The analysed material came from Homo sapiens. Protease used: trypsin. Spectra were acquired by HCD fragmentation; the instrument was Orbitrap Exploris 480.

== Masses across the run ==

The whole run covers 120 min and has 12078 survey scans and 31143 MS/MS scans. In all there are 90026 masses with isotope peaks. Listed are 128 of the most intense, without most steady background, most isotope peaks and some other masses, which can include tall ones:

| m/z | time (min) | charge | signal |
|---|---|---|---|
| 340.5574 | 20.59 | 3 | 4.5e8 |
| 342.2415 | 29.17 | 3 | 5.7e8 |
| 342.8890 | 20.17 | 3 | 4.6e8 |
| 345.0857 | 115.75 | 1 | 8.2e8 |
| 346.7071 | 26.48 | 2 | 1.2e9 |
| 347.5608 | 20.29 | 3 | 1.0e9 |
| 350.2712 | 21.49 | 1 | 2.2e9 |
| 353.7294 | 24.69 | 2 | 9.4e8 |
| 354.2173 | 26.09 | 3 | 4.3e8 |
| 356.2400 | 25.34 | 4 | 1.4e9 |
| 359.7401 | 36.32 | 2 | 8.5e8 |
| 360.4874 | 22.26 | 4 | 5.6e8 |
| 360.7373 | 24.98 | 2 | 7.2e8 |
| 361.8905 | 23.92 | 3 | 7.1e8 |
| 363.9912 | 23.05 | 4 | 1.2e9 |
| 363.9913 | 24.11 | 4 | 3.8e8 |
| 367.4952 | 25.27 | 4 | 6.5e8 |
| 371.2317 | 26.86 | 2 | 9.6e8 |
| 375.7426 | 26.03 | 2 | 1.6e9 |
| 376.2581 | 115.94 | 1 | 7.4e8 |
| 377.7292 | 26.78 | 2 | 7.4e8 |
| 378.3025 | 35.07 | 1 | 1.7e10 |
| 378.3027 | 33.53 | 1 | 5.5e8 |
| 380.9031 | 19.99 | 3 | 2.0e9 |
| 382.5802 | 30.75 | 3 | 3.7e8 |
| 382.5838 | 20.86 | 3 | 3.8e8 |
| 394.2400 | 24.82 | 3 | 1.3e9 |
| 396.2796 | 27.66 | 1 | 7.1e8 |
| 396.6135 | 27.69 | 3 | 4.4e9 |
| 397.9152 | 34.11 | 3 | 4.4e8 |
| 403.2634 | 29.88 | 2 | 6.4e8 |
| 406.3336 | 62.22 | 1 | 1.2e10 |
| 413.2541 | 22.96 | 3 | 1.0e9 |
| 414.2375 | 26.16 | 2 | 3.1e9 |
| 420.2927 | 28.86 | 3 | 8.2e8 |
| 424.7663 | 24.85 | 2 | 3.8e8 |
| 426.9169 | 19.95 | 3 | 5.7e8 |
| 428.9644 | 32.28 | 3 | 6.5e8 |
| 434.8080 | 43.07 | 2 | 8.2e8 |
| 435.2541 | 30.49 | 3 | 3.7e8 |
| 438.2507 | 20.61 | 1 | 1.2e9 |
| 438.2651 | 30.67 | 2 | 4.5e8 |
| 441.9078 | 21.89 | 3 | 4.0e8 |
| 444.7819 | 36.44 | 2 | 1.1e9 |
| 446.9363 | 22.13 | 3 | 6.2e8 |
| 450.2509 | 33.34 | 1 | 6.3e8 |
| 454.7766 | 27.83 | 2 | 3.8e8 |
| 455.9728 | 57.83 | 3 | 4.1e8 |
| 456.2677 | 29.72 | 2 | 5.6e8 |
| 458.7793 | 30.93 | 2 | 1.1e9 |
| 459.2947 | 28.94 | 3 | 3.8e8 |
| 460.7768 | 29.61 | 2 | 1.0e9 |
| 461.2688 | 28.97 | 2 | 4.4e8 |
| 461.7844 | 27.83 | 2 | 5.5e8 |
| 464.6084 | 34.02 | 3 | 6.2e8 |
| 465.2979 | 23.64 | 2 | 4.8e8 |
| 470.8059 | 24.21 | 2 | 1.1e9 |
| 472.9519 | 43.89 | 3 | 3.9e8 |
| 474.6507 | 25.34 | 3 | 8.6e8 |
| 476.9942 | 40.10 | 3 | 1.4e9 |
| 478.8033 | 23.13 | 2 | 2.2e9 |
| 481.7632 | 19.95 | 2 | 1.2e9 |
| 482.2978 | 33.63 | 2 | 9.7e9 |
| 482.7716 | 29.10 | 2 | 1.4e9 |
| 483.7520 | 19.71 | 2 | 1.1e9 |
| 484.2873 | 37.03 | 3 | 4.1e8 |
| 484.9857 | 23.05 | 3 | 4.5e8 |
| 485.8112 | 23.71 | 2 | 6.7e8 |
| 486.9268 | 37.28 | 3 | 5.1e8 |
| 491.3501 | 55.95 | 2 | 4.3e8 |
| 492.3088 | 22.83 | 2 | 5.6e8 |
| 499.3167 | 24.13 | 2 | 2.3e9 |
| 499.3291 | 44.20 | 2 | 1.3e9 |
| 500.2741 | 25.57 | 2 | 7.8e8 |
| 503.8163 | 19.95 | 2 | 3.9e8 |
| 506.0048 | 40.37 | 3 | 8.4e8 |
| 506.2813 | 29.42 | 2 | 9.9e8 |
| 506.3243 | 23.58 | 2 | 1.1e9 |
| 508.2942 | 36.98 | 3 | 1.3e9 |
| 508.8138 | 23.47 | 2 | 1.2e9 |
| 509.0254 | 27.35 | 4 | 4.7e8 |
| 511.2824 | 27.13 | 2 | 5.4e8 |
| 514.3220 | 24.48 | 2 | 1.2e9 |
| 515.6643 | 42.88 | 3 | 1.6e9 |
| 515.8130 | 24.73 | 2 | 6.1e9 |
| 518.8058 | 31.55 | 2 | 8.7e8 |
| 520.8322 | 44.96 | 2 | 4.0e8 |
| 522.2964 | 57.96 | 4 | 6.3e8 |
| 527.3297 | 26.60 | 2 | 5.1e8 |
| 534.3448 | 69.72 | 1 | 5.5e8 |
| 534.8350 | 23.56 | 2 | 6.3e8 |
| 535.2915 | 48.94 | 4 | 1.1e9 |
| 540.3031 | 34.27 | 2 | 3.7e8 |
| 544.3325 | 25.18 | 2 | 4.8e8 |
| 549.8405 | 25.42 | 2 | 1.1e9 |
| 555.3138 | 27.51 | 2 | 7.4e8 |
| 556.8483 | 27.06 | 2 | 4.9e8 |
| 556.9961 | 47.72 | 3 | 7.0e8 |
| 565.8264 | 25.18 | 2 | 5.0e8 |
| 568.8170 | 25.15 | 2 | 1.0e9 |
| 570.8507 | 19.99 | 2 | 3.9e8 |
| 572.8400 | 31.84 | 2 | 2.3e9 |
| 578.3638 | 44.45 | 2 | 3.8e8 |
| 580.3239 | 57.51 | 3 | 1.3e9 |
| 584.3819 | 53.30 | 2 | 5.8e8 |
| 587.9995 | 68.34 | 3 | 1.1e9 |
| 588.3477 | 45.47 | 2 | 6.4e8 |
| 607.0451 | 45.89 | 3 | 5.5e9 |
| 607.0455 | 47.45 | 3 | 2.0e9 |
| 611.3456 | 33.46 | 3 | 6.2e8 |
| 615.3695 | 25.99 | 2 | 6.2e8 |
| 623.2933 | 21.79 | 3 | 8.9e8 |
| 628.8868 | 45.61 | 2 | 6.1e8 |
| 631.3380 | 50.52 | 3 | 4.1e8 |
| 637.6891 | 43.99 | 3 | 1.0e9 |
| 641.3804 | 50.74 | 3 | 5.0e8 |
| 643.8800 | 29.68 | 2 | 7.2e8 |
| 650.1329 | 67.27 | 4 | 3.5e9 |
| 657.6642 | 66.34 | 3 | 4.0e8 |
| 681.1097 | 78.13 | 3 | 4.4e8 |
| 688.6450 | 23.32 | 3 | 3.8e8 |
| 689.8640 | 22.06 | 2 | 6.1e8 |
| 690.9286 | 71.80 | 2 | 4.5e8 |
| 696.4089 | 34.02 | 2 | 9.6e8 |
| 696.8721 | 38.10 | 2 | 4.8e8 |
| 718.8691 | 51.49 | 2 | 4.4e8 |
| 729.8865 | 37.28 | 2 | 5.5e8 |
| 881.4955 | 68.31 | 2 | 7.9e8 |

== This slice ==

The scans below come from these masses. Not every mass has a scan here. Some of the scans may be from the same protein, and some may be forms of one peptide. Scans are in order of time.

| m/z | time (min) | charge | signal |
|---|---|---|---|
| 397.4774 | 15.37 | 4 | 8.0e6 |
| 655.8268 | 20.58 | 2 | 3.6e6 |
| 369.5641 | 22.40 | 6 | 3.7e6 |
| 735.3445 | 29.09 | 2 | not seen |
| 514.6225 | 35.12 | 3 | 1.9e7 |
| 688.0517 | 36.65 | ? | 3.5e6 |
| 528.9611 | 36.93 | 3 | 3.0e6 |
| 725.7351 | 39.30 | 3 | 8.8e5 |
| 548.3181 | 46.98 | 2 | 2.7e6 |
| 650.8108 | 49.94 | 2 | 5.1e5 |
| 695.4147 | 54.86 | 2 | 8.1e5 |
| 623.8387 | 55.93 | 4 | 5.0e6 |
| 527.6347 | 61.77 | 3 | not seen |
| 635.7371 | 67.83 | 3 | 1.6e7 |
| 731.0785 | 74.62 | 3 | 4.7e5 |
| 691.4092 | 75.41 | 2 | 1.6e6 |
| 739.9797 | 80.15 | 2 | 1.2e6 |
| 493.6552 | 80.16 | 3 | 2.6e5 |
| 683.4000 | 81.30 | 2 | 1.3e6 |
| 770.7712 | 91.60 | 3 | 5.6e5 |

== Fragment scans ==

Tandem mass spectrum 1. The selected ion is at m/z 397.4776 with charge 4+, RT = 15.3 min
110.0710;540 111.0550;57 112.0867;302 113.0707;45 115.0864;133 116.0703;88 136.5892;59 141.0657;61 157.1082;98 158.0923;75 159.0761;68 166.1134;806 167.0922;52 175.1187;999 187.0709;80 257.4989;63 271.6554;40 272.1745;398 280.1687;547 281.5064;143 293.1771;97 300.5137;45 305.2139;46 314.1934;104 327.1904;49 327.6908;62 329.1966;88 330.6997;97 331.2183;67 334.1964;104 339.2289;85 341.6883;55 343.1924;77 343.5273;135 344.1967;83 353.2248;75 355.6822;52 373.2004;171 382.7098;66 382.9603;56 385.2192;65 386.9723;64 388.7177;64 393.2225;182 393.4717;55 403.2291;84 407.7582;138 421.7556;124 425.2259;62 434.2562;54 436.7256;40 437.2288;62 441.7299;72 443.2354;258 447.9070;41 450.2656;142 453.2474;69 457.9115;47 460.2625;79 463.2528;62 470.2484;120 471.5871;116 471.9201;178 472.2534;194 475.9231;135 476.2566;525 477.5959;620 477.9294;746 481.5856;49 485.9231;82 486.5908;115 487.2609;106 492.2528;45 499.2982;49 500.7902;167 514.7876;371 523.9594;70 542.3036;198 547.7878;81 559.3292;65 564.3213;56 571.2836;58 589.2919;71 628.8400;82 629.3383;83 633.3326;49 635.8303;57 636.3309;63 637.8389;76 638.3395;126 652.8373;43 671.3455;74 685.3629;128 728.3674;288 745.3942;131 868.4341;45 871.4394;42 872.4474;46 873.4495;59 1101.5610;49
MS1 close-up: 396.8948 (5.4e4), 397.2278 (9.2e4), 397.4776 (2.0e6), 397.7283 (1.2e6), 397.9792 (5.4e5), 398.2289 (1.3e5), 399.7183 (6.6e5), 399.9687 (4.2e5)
Peak assignments: nothing assigned
Shortlist: none found

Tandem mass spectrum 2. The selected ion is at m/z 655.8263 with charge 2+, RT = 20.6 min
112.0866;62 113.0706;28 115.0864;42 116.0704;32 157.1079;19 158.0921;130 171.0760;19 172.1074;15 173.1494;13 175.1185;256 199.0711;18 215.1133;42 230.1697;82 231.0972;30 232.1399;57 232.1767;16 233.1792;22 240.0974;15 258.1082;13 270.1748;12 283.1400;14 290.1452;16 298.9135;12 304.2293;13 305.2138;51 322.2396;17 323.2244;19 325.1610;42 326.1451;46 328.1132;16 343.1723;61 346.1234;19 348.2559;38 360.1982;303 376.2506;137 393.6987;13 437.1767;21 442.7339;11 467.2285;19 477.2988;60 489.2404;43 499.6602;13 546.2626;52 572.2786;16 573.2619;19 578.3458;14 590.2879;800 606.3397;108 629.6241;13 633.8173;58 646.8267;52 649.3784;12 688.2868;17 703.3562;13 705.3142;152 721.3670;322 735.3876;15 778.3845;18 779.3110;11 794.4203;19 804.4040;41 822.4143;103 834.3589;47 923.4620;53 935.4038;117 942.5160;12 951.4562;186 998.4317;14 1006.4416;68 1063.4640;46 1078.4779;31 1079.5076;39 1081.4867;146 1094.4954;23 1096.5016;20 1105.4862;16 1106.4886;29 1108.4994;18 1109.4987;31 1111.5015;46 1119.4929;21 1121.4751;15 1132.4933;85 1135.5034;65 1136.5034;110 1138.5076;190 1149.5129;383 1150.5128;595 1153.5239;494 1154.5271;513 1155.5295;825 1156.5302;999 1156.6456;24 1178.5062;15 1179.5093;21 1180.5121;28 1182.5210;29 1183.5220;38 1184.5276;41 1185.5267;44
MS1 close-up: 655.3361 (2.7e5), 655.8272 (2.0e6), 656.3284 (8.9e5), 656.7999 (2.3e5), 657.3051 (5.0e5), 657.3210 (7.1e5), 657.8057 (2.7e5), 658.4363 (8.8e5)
Peak assignments:
y1	175.1185
y2	232.1399
y3	360.1982
y4	489.2404
y5	590.2879
y6	705.3142
y7	834.3589
y8	935.4038
b1	376.2506
b2	477.2988
b3	606.3397
b4	721.3670
b5	822.4143
b6	951.4562
b7	1079.5076
y1-H2O	157.1079
y1-NH3	158.0921
y2-NH3	215.1133
y3-NH3	343.1723
y5-H2O	572.2786
y5-NH3	573.2619
y6-NH3	688.2868
b4-H2O	703.3562
b5-H2O	804.4040
a1	348.2559
a3	578.3458
a5	794.4203
a6	923.4620
precursor-H2O 2+	646.8267
int(TED-H2O)	328.1132
int(TED)	346.1234
immonium R-NH3	112.0866
whole tag	305.2138
Shortlist:
- [+304.2071]-ATEDTEQGR - 99%
Source protein: Protein AHNAK2 (AHNAK2, Q8IVF2)

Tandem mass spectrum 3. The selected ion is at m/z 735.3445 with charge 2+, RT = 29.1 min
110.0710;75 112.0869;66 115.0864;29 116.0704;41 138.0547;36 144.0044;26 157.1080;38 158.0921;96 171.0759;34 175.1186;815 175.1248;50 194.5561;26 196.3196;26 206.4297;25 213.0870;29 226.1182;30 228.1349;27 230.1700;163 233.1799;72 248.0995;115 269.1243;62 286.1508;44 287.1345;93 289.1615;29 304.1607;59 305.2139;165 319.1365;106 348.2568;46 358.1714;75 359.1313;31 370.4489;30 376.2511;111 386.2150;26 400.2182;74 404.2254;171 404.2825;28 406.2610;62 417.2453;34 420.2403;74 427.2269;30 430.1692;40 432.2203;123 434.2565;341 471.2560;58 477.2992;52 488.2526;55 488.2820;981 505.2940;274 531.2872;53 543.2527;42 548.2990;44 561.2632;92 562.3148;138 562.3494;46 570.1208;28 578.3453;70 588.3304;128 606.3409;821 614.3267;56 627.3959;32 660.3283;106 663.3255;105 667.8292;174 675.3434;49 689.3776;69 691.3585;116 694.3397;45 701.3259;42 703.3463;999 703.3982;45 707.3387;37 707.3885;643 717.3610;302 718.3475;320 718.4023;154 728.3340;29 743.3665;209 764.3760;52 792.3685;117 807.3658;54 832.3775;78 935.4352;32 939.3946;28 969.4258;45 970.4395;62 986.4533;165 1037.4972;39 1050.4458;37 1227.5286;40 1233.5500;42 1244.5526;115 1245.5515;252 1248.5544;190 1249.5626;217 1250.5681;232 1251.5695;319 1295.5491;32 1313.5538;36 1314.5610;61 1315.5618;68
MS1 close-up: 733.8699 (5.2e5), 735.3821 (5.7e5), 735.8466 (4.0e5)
Peak assignments:
y1	175.1186
y2	304.1607
y3	417.2453
y4	531.2872
y6	807.3658
y8	1050.4458
b1	420.2403
b2	548.2990
b3	663.3255
b4	792.3685
b5	939.3946
y1-H2O	157.1080
y1-NH3	158.0921
y2-H2O	286.1508
y2-NH3	287.1345
y3-NH3	400.2182
y5-CH4SO	614.3267
y6-CH4SO	743.3665
y8-CH4SO	986.4533
a4	764.3760
precursor-CH4SO 2+	703.3463
immonium R-NH3	112.0869
whole tag	305.2139
Shortlist:
- [+304.2071]-DQDEM[+15.9949]NLER - 90%
Source protein: SH3 and PX domain-containing protein 2B (SH3PXD2B, A1X283)

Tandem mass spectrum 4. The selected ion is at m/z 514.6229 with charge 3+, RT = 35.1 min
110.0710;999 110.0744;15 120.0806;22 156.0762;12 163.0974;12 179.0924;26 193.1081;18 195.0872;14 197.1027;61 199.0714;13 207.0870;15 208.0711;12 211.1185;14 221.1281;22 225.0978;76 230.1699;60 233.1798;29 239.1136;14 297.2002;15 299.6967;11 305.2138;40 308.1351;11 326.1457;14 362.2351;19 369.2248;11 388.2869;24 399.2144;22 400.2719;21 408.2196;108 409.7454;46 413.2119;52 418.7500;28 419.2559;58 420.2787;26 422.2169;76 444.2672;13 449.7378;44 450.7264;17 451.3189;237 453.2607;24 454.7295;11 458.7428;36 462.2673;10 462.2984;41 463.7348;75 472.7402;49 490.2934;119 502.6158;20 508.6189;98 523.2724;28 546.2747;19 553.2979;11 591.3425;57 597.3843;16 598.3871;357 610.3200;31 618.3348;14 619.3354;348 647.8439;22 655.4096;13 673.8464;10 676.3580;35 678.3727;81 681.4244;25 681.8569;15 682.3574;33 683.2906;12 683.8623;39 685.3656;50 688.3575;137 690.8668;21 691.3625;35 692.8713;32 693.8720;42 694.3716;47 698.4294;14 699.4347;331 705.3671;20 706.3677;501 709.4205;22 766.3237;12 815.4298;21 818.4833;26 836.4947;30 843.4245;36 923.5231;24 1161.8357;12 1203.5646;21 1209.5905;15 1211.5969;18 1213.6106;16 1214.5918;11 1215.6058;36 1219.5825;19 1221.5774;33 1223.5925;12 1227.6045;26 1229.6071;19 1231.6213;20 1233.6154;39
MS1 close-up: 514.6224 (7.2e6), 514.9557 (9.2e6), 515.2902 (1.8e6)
Peak assignments:
y1	451.3189
y2	598.3871
y2 2+	299.6967
y3	699.4347
y4	836.4947
y4 2+	418.7500
y5	923.5231
y5 2+	462.2673
b1	362.2351
b2	419.2559
b3	490.2934
b4	619.3354
b5	706.3677
b6	843.4245
b6 2+	422.2169
b7 2+	472.7402
b8 2+	546.2747
y3-H2O	681.4244
y4-H2O	818.4833
y4-H2O 2+	409.7454
y5-H2O 2+	453.2607
y7-H2O 2+	553.2979
b5-H2O	688.3575
b6-H2O 2+	413.2119
b7-H2O 2+	463.7348
a3	462.2984
a4	591.3425
a5	678.3727
a6	815.4298
precursor-H2O 3+	508.6189
int(SH-CO)	197.1027
int(SH-H2O)	207.0870
int(HT-CO)	211.1185
int(SH)	225.0978
int(HT)	239.1136
int(SHT-H2O)	308.1351
int(SHT)	326.1457
immonium H	110.0710
immonium F	120.0806
whole tag	305.2138
Shortlist:
- [+304.2071]-GGAESHTFK[+304.2071] - 99%
Source protein: Cysteine-rich protein 1 (CRIP1, P50238)

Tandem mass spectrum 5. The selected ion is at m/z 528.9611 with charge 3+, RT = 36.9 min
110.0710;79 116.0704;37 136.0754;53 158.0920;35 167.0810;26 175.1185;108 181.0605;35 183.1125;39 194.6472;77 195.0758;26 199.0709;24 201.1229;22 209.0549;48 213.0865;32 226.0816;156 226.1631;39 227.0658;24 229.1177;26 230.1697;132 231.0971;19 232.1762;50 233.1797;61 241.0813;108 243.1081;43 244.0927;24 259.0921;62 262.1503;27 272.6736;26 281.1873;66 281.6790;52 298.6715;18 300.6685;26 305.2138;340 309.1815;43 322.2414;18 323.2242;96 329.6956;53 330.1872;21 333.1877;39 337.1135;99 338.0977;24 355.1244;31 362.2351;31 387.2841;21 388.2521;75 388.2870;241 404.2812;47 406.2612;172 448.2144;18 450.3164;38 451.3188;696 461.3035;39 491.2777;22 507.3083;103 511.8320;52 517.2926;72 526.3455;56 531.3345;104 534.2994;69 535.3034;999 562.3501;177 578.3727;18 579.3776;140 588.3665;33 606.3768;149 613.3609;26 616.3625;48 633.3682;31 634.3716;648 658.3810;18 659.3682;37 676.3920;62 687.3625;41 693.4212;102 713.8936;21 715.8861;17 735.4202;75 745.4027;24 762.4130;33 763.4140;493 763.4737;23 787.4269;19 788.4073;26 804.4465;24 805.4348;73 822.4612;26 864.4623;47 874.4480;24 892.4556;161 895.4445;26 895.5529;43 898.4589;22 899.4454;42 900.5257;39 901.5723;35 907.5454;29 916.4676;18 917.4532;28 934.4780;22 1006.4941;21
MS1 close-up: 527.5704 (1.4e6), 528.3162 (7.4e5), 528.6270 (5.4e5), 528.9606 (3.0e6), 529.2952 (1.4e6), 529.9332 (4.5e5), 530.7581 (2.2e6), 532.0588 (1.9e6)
Peak assignments:
y1	451.3188
y1 2+	226.1631
y2	579.3776
y3	693.4212
y4	822.4612
b1	406.2612
b2	535.3034
b3	634.3716
b4	763.4140
b5	892.4556
b6	1006.4941
y2-NH3	562.3501
y2-NH3 2+	281.6790
y3-NH3	676.3920
y4-H2O	804.4465
y4-NH3	805.4348
y5-NH3	934.4780
b2-H2O	517.2926
b3-H2O	616.3625
b4-H2O	745.4027
b5-H2O	874.4480
a2	507.3083
a3	606.3768
a4	735.4202
a5	864.4623
int(EV-CO)	201.1229
int(EN-H2O)	226.0816
int(EV)	229.1177
int(EE-CO)	231.0971
int(EE-H2O)	241.0813
int(NQ)	243.1081
int(EN)	244.0927
int(EE)	259.0921
whole tag	305.2138
Shortlist:
- [+304.2071]-TEVEENQK[+304.2071] - 99%
Source protein: UDP-glucose:glycoprotein glucosyltransferase 1 (UGGT1, Q9NYU2)

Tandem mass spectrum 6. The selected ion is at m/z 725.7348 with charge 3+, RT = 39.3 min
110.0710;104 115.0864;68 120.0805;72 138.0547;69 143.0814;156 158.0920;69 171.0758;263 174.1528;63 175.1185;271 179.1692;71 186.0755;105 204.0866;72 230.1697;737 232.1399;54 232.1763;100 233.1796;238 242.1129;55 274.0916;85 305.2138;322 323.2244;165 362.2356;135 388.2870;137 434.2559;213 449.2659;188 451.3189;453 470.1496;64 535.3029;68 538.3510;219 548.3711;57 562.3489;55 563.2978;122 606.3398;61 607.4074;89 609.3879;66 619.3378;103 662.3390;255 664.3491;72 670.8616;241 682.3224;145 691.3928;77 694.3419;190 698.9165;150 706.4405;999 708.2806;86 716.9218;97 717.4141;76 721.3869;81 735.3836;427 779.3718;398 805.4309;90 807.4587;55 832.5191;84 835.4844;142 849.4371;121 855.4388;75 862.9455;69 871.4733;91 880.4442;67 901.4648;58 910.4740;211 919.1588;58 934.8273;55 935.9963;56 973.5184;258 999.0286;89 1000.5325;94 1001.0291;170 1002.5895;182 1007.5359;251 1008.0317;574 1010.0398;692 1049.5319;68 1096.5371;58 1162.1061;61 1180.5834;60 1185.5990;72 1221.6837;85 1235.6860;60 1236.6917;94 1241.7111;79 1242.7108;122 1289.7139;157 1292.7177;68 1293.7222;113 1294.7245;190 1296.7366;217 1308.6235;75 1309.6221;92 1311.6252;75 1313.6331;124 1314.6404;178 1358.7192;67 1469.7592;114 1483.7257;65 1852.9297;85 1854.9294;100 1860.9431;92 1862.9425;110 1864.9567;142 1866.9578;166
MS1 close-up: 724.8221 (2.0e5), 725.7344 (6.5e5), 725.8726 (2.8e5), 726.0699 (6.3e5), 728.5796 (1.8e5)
Peak assignments:
y1	451.3189
y2	538.3510
y3	609.3879
y4	706.4405
y5	835.4844
y7 2+	698.9165
y10 2+	871.4733
b1	434.2559
b2	563.2978
b3	664.3491
b4	779.3718
b5 2+	606.3398
b6 2+	670.8616
b7	1469.7592
b7 2+	735.3836
b10 2+	862.9455
a2	535.3029
int(K[+304.2071]EE)	691.3928
whole tag	305.2138
Shortlist:
- [+304.2071]-EETDK[+304.2071]EEPASK[+304.2071] - 99%
Source protein: Lupus La protein (SSB, P05455)

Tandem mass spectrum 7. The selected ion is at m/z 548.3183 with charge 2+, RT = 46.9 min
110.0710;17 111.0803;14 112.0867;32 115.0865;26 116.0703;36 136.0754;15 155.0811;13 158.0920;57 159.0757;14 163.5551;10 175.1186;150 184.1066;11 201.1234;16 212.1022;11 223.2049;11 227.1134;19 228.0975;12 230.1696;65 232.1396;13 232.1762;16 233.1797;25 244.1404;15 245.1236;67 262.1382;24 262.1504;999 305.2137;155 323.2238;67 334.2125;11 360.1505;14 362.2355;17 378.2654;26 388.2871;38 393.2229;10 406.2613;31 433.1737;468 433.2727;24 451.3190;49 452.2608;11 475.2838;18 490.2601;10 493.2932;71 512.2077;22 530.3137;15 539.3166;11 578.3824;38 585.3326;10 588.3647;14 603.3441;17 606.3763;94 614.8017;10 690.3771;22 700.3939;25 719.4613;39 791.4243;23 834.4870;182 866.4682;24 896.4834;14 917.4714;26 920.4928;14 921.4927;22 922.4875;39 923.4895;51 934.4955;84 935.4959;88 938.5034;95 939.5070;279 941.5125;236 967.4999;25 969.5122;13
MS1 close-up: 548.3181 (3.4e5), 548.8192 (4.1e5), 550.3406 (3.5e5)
Peak assignments:
y1	175.1186
y2	262.1504
y4	490.2601
y5	603.3441
y6	690.3771
b1	406.2613
b2	493.2932
b3	606.3763
b4	719.4613
b5	834.4870
y1-NH3	158.0920
y2-H2O	244.1404
y2-NH3	245.1236
y3-NH3	360.1505
y5-H2O	585.3326
b2-H2O	475.2838
b3-H2O	588.3647
a1	378.2654
a3	578.3824
precursor-H2O 2+	539.3166
int(SL)	201.1234
immonium R-NH3	112.0867
whole tag	305.2137
Shortlist:
- [+304.2071]-TSLIDSR - 99%
Source protein: Left-right determination factor 1 (LEFTY1, O75610) (or a close relative)

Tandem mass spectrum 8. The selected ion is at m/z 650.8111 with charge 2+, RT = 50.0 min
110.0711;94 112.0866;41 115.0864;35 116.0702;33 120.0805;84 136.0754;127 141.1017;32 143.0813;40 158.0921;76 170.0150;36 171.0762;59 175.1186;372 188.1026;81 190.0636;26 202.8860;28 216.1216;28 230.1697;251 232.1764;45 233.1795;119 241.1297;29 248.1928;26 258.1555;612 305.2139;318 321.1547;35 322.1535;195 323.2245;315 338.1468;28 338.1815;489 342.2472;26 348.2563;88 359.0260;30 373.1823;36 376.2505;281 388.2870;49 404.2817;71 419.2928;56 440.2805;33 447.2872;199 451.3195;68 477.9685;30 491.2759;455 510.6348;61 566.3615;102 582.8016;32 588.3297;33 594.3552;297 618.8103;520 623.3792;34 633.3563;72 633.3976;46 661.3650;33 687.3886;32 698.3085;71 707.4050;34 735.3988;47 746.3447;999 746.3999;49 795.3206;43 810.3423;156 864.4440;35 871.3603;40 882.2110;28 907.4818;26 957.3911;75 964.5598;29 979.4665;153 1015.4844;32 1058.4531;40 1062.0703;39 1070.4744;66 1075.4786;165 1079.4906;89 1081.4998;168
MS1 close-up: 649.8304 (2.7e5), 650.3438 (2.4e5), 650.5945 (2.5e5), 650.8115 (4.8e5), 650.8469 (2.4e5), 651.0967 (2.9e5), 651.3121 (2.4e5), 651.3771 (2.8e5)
Peak assignments:
y1	175.1186
y2	322.1535
y6	810.3423
b1	376.2505
b2	491.2759
b3	588.3297
b4	735.3988
b5	864.4440
b6	979.4665
y1-NH3	158.0921
y2-CH4SO	258.1555
y3-CH4SO	373.1823
y6-CH4SO	746.3447
a1	348.2563
a4	707.4050
precursor-CH4SO 2+	618.8103
immonium R-NH3	112.0866
immonium F	120.0805
whole tag	305.2139
Shortlist:
- [+304.2071]-ADPFEDM[+15.9949]R - 99%
Source protein: Phospholipid-transporting ATPase ABCA1 (ABCA1, O95477)

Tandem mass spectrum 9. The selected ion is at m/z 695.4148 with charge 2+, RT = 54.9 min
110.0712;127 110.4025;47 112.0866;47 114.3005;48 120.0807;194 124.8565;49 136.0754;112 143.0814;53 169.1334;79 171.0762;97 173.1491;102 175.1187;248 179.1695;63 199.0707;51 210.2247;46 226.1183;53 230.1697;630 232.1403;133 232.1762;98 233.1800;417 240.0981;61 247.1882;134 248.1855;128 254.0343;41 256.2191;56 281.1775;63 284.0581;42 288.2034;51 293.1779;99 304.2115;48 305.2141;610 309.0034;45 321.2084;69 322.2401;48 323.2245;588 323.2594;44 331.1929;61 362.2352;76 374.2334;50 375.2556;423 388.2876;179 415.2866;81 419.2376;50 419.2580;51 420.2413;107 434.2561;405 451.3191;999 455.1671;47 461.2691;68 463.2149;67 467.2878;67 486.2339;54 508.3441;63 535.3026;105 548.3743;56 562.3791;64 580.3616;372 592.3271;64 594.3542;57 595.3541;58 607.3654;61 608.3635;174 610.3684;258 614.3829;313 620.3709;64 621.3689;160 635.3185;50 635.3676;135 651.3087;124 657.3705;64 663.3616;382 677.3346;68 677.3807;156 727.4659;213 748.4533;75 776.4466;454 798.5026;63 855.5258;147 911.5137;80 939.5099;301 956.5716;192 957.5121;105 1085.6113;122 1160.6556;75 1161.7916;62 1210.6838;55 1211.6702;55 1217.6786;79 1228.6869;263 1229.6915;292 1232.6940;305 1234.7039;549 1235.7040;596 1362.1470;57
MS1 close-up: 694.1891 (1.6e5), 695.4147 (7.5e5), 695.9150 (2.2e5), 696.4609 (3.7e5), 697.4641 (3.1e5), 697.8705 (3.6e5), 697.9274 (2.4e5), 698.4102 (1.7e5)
Peak assignments:
y1	451.3191
y2	614.3829
y3	727.4659
y4	798.5026
y5	855.5258
y6	956.5716
b1	434.2561
b2	535.3026
b3	592.3271
b4	663.3616
b5	776.4466
b6	939.5099
a4	635.3676
a5	748.4533
a6	911.5137
immonium Y	136.0754
whole tag	305.2141
Shortlist:
- [+304.2071]-ETGALYK[+304.2071] - 99%
Source protein: UDP-glucose:glycoprotein glucosyltransferase 1 (UGGT1, Q9NYU2)

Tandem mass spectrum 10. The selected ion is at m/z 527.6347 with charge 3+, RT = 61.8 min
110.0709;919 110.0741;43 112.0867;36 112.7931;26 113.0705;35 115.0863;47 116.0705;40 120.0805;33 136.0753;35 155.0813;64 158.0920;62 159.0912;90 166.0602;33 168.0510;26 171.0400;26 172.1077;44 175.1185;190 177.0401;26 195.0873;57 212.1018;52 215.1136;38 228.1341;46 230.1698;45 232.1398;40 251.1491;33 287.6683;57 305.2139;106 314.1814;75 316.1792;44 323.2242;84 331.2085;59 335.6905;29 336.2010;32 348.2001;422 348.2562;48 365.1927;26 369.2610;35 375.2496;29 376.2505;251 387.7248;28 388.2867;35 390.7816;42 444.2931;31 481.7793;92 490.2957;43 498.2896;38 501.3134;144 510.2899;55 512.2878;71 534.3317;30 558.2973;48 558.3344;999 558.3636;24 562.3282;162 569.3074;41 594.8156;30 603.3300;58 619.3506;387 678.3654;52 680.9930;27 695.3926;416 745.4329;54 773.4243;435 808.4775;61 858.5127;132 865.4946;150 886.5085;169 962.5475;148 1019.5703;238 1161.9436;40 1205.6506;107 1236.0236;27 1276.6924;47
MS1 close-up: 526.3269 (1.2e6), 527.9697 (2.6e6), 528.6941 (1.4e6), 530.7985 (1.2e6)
Peak assignments:
y1	175.1185
y2	232.1398
y3	331.2085
y4	444.2931
y5	501.3134
y6	558.3344
y7	695.3926
y7 2+	348.2001
y8	808.4775
y9	865.4946
y10	962.5475
y10 2+	481.7793
y11	1019.5703
y11 2+	510.2899
y12	1205.6506
y12 2+	603.3300
b1	376.2505
b2	562.3282
b3	619.3506
b5	773.4243
b6	886.5085
b7 2+	512.2878
b9 2+	569.3074
y1-NH3	158.0920
y2-NH3	215.1136
y3-NH3	314.1814
y7-NH3	678.3654
y12-NH3 2+	594.8156
a1	348.2562
a2	534.3317
a5	745.4329
a6	858.5127
int(GP)	155.0813
int(HG)	195.0873
int(GPG)	212.1018
int(GGI)	228.1341
int(LH)	251.1491
int(GLHG)	365.1927
immonium H	110.0709
immonium R-NH3	112.0867
immonium W	159.0912
whole tag	305.2139
Shortlist:
- [+304.2071]-AWGPGLHGGIVGR - 99%
Source protein: Filamin-B (FLNB, O75369)

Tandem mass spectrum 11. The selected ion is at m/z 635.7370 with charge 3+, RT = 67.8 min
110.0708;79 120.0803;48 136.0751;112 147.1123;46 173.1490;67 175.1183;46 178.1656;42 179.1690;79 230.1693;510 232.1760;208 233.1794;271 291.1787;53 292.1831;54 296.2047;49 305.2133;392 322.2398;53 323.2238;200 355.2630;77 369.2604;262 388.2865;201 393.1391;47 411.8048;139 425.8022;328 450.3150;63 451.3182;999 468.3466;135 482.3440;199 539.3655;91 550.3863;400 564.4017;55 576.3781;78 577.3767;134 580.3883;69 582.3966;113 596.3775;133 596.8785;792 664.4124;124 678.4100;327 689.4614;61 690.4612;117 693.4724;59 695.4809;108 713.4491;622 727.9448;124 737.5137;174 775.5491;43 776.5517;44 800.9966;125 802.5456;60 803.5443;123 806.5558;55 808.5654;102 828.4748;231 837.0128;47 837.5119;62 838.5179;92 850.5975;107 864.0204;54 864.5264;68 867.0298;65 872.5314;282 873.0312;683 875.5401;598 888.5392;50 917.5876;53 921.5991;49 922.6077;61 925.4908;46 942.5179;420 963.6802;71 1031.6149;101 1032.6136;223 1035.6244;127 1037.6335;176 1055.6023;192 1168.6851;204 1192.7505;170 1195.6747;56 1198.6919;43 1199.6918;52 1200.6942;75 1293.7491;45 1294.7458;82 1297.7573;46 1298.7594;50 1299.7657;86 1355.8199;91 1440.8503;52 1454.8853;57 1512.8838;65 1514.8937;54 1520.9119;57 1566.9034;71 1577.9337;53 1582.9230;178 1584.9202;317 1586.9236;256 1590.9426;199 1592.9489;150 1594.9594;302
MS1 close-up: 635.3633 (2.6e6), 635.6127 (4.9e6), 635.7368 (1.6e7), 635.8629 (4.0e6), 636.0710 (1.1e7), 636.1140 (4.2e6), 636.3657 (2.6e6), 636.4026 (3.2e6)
Peak assignments:
y1	451.3182
y2	550.3863
y3	713.4491
y4	828.4748
y5	942.5179
y6	1055.6023
y7	1168.6851
b1	737.5137
b1 2+	369.2604
b2	850.5975
b2 2+	425.8022
b3	963.6802
b3 2+	482.3440
b4 2+	539.3655
b5	1192.7505
b5 2+	596.8785
b6	1355.8199
b6 2+	678.4100
b7	1454.8853
b7 2+	727.9448
y5-NH3	925.4908
int(NDY)	393.1391
immonium Y	136.0751
whole tag	305.2133
Shortlist:
- [+304.2071]-K[+304.2071]LINDYVK[+304.2071] - 99%
Source protein: Alpha-1-antichymotrypsin (SERPINA3, P01011)

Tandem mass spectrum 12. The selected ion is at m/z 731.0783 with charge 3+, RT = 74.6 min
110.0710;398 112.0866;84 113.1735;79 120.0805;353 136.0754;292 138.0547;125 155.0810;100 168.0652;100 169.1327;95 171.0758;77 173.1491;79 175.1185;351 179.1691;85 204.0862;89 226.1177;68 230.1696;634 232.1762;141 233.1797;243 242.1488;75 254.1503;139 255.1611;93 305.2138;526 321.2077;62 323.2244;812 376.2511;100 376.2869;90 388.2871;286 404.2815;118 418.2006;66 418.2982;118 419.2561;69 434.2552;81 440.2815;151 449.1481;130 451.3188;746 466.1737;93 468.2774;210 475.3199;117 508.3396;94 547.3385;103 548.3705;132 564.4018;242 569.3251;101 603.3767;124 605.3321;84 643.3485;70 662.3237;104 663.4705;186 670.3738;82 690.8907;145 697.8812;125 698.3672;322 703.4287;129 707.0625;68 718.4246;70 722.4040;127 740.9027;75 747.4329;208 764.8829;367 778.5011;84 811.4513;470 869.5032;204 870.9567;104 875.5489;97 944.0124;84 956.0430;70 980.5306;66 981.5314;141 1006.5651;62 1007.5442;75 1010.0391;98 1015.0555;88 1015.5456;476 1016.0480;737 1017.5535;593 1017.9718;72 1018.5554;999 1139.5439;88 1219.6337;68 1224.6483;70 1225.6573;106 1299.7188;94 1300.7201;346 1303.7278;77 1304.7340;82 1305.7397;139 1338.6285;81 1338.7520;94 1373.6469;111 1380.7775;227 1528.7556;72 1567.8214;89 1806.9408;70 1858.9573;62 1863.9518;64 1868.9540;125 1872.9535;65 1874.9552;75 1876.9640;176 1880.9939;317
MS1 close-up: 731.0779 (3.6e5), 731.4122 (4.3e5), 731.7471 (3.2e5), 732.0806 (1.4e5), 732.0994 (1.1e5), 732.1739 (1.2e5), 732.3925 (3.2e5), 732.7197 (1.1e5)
Peak assignments:
y1	451.3188
y2	564.4018
y3	663.4705
y4	778.5011
y9	1380.7775
y9 2+	690.8907
y10 2+	747.4329
b1	468.2774
b2	569.3251
b3	698.3672
b4	811.4513
b10	1528.7556
b10 2+	764.8829
b12 2+	870.9567
a1	440.2815
a3	670.3738
immonium R-NH3	112.0866
immonium Y	136.0754
whole tag	305.2138
Shortlist:
- [+304.2071]-YTELPYGREDVLK[+304.2071] - 99%
Source protein: Cathepsin S (CTSS, P25774)

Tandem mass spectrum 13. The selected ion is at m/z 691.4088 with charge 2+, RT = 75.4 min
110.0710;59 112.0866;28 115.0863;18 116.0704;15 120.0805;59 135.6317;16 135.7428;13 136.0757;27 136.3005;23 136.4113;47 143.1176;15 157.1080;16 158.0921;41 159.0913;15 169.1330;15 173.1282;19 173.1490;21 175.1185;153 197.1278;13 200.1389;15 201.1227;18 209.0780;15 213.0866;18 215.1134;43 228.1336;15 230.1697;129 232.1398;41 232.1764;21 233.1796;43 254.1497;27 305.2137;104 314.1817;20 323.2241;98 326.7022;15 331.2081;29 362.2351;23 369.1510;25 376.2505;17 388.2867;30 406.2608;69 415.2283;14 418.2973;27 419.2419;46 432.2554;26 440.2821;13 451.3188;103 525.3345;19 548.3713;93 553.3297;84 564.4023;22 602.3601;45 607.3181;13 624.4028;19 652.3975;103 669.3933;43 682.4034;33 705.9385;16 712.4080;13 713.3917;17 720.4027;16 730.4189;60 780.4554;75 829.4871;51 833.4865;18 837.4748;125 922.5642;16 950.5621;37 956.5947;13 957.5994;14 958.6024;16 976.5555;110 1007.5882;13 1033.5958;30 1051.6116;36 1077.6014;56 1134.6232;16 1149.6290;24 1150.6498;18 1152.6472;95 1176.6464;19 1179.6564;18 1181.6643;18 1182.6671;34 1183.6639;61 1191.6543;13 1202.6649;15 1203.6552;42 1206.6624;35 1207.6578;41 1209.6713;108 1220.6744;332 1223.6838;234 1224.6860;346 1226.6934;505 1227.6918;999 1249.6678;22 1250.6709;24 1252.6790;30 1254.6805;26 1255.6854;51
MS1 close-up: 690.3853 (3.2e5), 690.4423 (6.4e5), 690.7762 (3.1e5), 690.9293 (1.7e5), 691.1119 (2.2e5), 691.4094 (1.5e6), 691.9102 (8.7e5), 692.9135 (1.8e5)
Peak assignments:
y1	175.1185
y2	232.1398
y3	331.2081
y4	432.2554
y6	602.3601
y7	730.4189
y8	829.4871
y9	976.5555
b1	406.2608
b2	553.3297
b3	652.3975
b4	780.4554
b5	837.4748
b6	950.5621
b7	1051.6116
y1-H2O	157.1080
y1-NH3	158.0921
y2-NH3	215.1134
y3-NH3	314.1817
y4-NH3	415.2283
y7-H2O	712.4080
y7-NH3	713.3917
b7-H2O	1033.5958
a2	525.3345
a3	624.4028
a6	922.5642
precursor-H2O 2+	682.4034
immonium R-NH3	112.0866
immonium F	120.0805
whole tag	305.2137
Shortlist:
- [+304.2071]-TFVQGLTVGR - 99%
Source protein: Glypican-6 (GPC6, Q9Y625)

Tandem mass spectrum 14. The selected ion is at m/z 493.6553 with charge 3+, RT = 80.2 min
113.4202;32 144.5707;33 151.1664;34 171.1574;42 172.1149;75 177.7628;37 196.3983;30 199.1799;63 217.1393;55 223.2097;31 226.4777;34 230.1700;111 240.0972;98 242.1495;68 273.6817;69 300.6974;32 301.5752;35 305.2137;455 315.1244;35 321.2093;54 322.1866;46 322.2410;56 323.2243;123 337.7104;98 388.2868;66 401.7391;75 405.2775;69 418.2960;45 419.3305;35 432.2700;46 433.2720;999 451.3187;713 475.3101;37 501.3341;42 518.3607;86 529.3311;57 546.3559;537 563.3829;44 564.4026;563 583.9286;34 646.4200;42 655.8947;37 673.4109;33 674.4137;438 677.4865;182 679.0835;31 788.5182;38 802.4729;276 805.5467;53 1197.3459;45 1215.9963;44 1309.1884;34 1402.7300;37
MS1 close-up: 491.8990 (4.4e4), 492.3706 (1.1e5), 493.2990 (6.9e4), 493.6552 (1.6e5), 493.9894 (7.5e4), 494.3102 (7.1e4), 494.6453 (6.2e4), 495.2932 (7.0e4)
Peak assignments:
y1	451.3187
y2	564.4026
y3	677.4865
y4	805.5467
b1	433.2720
b2	546.3559
b3	674.4137
b4	802.4729
y4-NH3	788.5182
b2-NH3	529.3311
a1	405.2775
a2	518.3607
a3	646.4200
int(LQ)	242.1495
whole tag	305.2137
Shortlist:
- [+304.2071]-QLQQLLK[+304.2071] - 90%
- [+304.2071]-QLQQILK[+304.2071] - 10%
The I/L forms fit the peaks equally well.
Source protein: Fibulin-7 (FBLN7, Q53RD9) (or a close relative)

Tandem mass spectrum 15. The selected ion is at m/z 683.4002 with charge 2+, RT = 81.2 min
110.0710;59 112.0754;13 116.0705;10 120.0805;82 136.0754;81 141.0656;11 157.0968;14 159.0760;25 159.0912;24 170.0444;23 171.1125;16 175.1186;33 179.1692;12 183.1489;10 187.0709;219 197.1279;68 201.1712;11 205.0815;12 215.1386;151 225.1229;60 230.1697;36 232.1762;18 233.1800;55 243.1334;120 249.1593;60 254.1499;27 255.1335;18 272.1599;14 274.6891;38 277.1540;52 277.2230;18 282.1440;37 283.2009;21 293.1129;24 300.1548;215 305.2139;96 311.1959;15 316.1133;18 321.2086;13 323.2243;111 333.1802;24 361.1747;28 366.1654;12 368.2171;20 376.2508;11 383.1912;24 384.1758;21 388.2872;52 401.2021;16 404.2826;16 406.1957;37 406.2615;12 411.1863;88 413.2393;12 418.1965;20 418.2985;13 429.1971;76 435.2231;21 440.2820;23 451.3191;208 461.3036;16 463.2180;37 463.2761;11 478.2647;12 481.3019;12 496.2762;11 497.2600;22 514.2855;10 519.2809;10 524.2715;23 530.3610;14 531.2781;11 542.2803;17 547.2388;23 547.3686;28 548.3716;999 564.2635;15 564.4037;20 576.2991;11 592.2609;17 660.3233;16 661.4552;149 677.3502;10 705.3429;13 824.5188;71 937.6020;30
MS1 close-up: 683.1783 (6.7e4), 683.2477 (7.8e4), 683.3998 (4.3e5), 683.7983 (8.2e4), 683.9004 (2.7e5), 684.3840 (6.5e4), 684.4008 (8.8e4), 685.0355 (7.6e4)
Peak assignments:
y1	451.3191
y2	548.3716
y3	661.4552
y4	824.5188
y5	937.6020
b2	243.1334
b3	300.1548
b4	429.1971
b5	542.2803
b6	705.3429
y2-H2O	530.3610
b2-H2O	225.1229
b3-H2O	282.1440
b4-H2O	411.1863
b5-H2O	524.2715
a2	215.1386
a3	272.1599
a4	401.2021
a5	514.2855
a6	677.3502
int(GE-CO)	159.0760
int(IG)	171.1125
int(GE)	187.0709
int(LY-CO)	249.1593
int(LY)	277.1540
int(ELY)	406.1957
int(IGEL)	413.2393
int(GELY)	463.2180
int(ELYL)	519.2809
immonium Y	136.0754
whole tag	305.2139
Shortlist:
- EIGELYLPK[+304.2071] - 99%
Source protein: Alpha-1-antichymotrypsin (SERPINA3, P01011)

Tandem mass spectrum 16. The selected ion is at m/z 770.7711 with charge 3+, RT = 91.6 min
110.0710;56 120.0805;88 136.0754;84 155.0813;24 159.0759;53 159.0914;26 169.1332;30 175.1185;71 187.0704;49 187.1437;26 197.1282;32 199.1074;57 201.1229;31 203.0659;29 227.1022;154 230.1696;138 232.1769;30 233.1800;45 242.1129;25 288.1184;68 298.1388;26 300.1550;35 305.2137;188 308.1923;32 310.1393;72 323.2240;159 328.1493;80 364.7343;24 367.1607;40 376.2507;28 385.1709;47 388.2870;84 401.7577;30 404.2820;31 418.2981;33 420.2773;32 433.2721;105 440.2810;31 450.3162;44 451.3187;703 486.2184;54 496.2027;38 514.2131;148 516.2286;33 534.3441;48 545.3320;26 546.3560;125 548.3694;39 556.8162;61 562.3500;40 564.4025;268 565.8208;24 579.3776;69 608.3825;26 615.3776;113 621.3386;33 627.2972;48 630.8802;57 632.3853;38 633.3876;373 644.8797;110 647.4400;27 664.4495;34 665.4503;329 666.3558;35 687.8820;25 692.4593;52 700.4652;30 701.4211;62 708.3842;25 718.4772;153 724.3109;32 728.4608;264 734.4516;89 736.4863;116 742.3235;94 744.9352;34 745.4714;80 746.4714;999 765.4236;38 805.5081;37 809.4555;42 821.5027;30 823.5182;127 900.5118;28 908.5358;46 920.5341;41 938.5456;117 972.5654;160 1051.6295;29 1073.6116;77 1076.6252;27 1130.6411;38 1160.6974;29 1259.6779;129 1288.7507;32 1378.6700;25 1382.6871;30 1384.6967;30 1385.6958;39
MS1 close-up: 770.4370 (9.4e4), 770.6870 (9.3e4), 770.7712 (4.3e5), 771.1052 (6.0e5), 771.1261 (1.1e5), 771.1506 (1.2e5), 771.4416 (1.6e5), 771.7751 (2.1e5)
Peak assignments:
y1	451.3187
y2	564.4025
y3	665.4503
y4	736.4863
y5	823.5182
y6	938.5456
y7	1051.6295
b1	433.2721
b2	546.3560
b3	633.3876
b4	746.4714
b6	972.5654
b7	1073.6116
b8	1130.6411
b9	1259.6779
y3-H2O	647.4400
y4-H2O	718.4772
y5-H2O	805.5081
y6-H2O	920.5341
b3-H2O	615.3776
b4-H2O	728.4608
int(TG)	159.0759
int(GE)	187.0704
int(PE-CO)	199.1074
int(LS)	201.1229
int(DS)	203.0659
int(PE)	227.1022
int(ETG)	288.1184
int(GEL)	300.1550
int(PET-H2O)	310.1393
int(PET)	328.1493
int(PETG)	385.1709
int(PETGE)	514.2131
int(PETGEL)	627.2972
whole tag	305.2137
Shortlist:
- [+304.2071]-QLSLPETGELDSATLK[+304.2071] - 99%
Source protein: Matrix metalloproteinase-9 (MMP9, P14780)

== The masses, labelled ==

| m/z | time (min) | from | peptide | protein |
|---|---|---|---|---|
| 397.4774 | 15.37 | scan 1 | unassigned | - |
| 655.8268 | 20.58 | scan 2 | [+304.2071]-ATEDTEQGR | AHNAK2 |
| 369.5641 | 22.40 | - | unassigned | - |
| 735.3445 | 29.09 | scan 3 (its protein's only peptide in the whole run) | [+304.2071]-DQDEM[+15.9949]NLER | SH3PXD2B (rests on one peptide) |
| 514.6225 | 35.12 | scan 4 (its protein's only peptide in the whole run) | [+304.2071]-GGAESHTFK[+304.2071] | CRIP1 (rests on one peptide) |
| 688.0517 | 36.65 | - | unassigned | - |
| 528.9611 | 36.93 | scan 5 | [+304.2071]-TEVEENQK[+304.2071] | UGGT1 |
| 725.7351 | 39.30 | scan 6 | [+304.2071]-EETDK[+304.2071]EEPASK[+304.2071] | SSB |
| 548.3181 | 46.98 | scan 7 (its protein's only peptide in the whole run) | [+304.2071]-TSLIDSR | LEFTY1 (or a close relative) (rests on one peptide) |
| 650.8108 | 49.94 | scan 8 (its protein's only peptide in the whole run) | [+304.2071]-ADPFEDM[+15.9949]R | ABCA1 (rests on one peptide) |
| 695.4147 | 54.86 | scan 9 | [+304.2071]-ETGALYK[+304.2071] | UGGT1 |
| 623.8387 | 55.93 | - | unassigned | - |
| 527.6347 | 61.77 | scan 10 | [+304.2071]-AWGPGLHGGIVGR | FLNB |
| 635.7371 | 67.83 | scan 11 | [+304.2071]-K[+304.2071]LINDYVK[+304.2071] | SERPINA3 |
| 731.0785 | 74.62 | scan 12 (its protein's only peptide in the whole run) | [+304.2071]-YTELPYGREDVLK[+304.2071] | CTSS (rests on one peptide) |
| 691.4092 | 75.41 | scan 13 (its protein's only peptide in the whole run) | [+304.2071]-TFVQGLTVGR | GPC6 (rests on one peptide) |
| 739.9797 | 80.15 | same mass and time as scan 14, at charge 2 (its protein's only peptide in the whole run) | [+304.2071]-QLQQLLK[+304.2071] | FBLN7 (or a close relative) (rests on one peptide) |
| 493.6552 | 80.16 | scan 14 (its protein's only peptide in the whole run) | [+304.2071]-QLQQLLK[+304.2071] | FBLN7 (or a close relative) (rests on one peptide) |
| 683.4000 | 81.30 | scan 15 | EIGELYLPK[+304.2071] | SERPINA3 |
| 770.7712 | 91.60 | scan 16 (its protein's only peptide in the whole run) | [+304.2071]-QLSLPETGELDSATLK[+304.2071] | MMP9 (rests on one peptide) |

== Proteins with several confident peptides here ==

- Scans 5 and 9: 2 peptides of UDP-glucose:glycoprotein glucosyltransferase 1 (UGGT1, Q9NYU2). These scans cover residues 371-378 and 1532-1538 of its 1555 residues.
- Scans 11 and 15: 2 peptides of Alpha-1-antichymotrypsin (SERPINA3, P01011). These scans cover residues 178-185 and 307-315 of its 423 residues.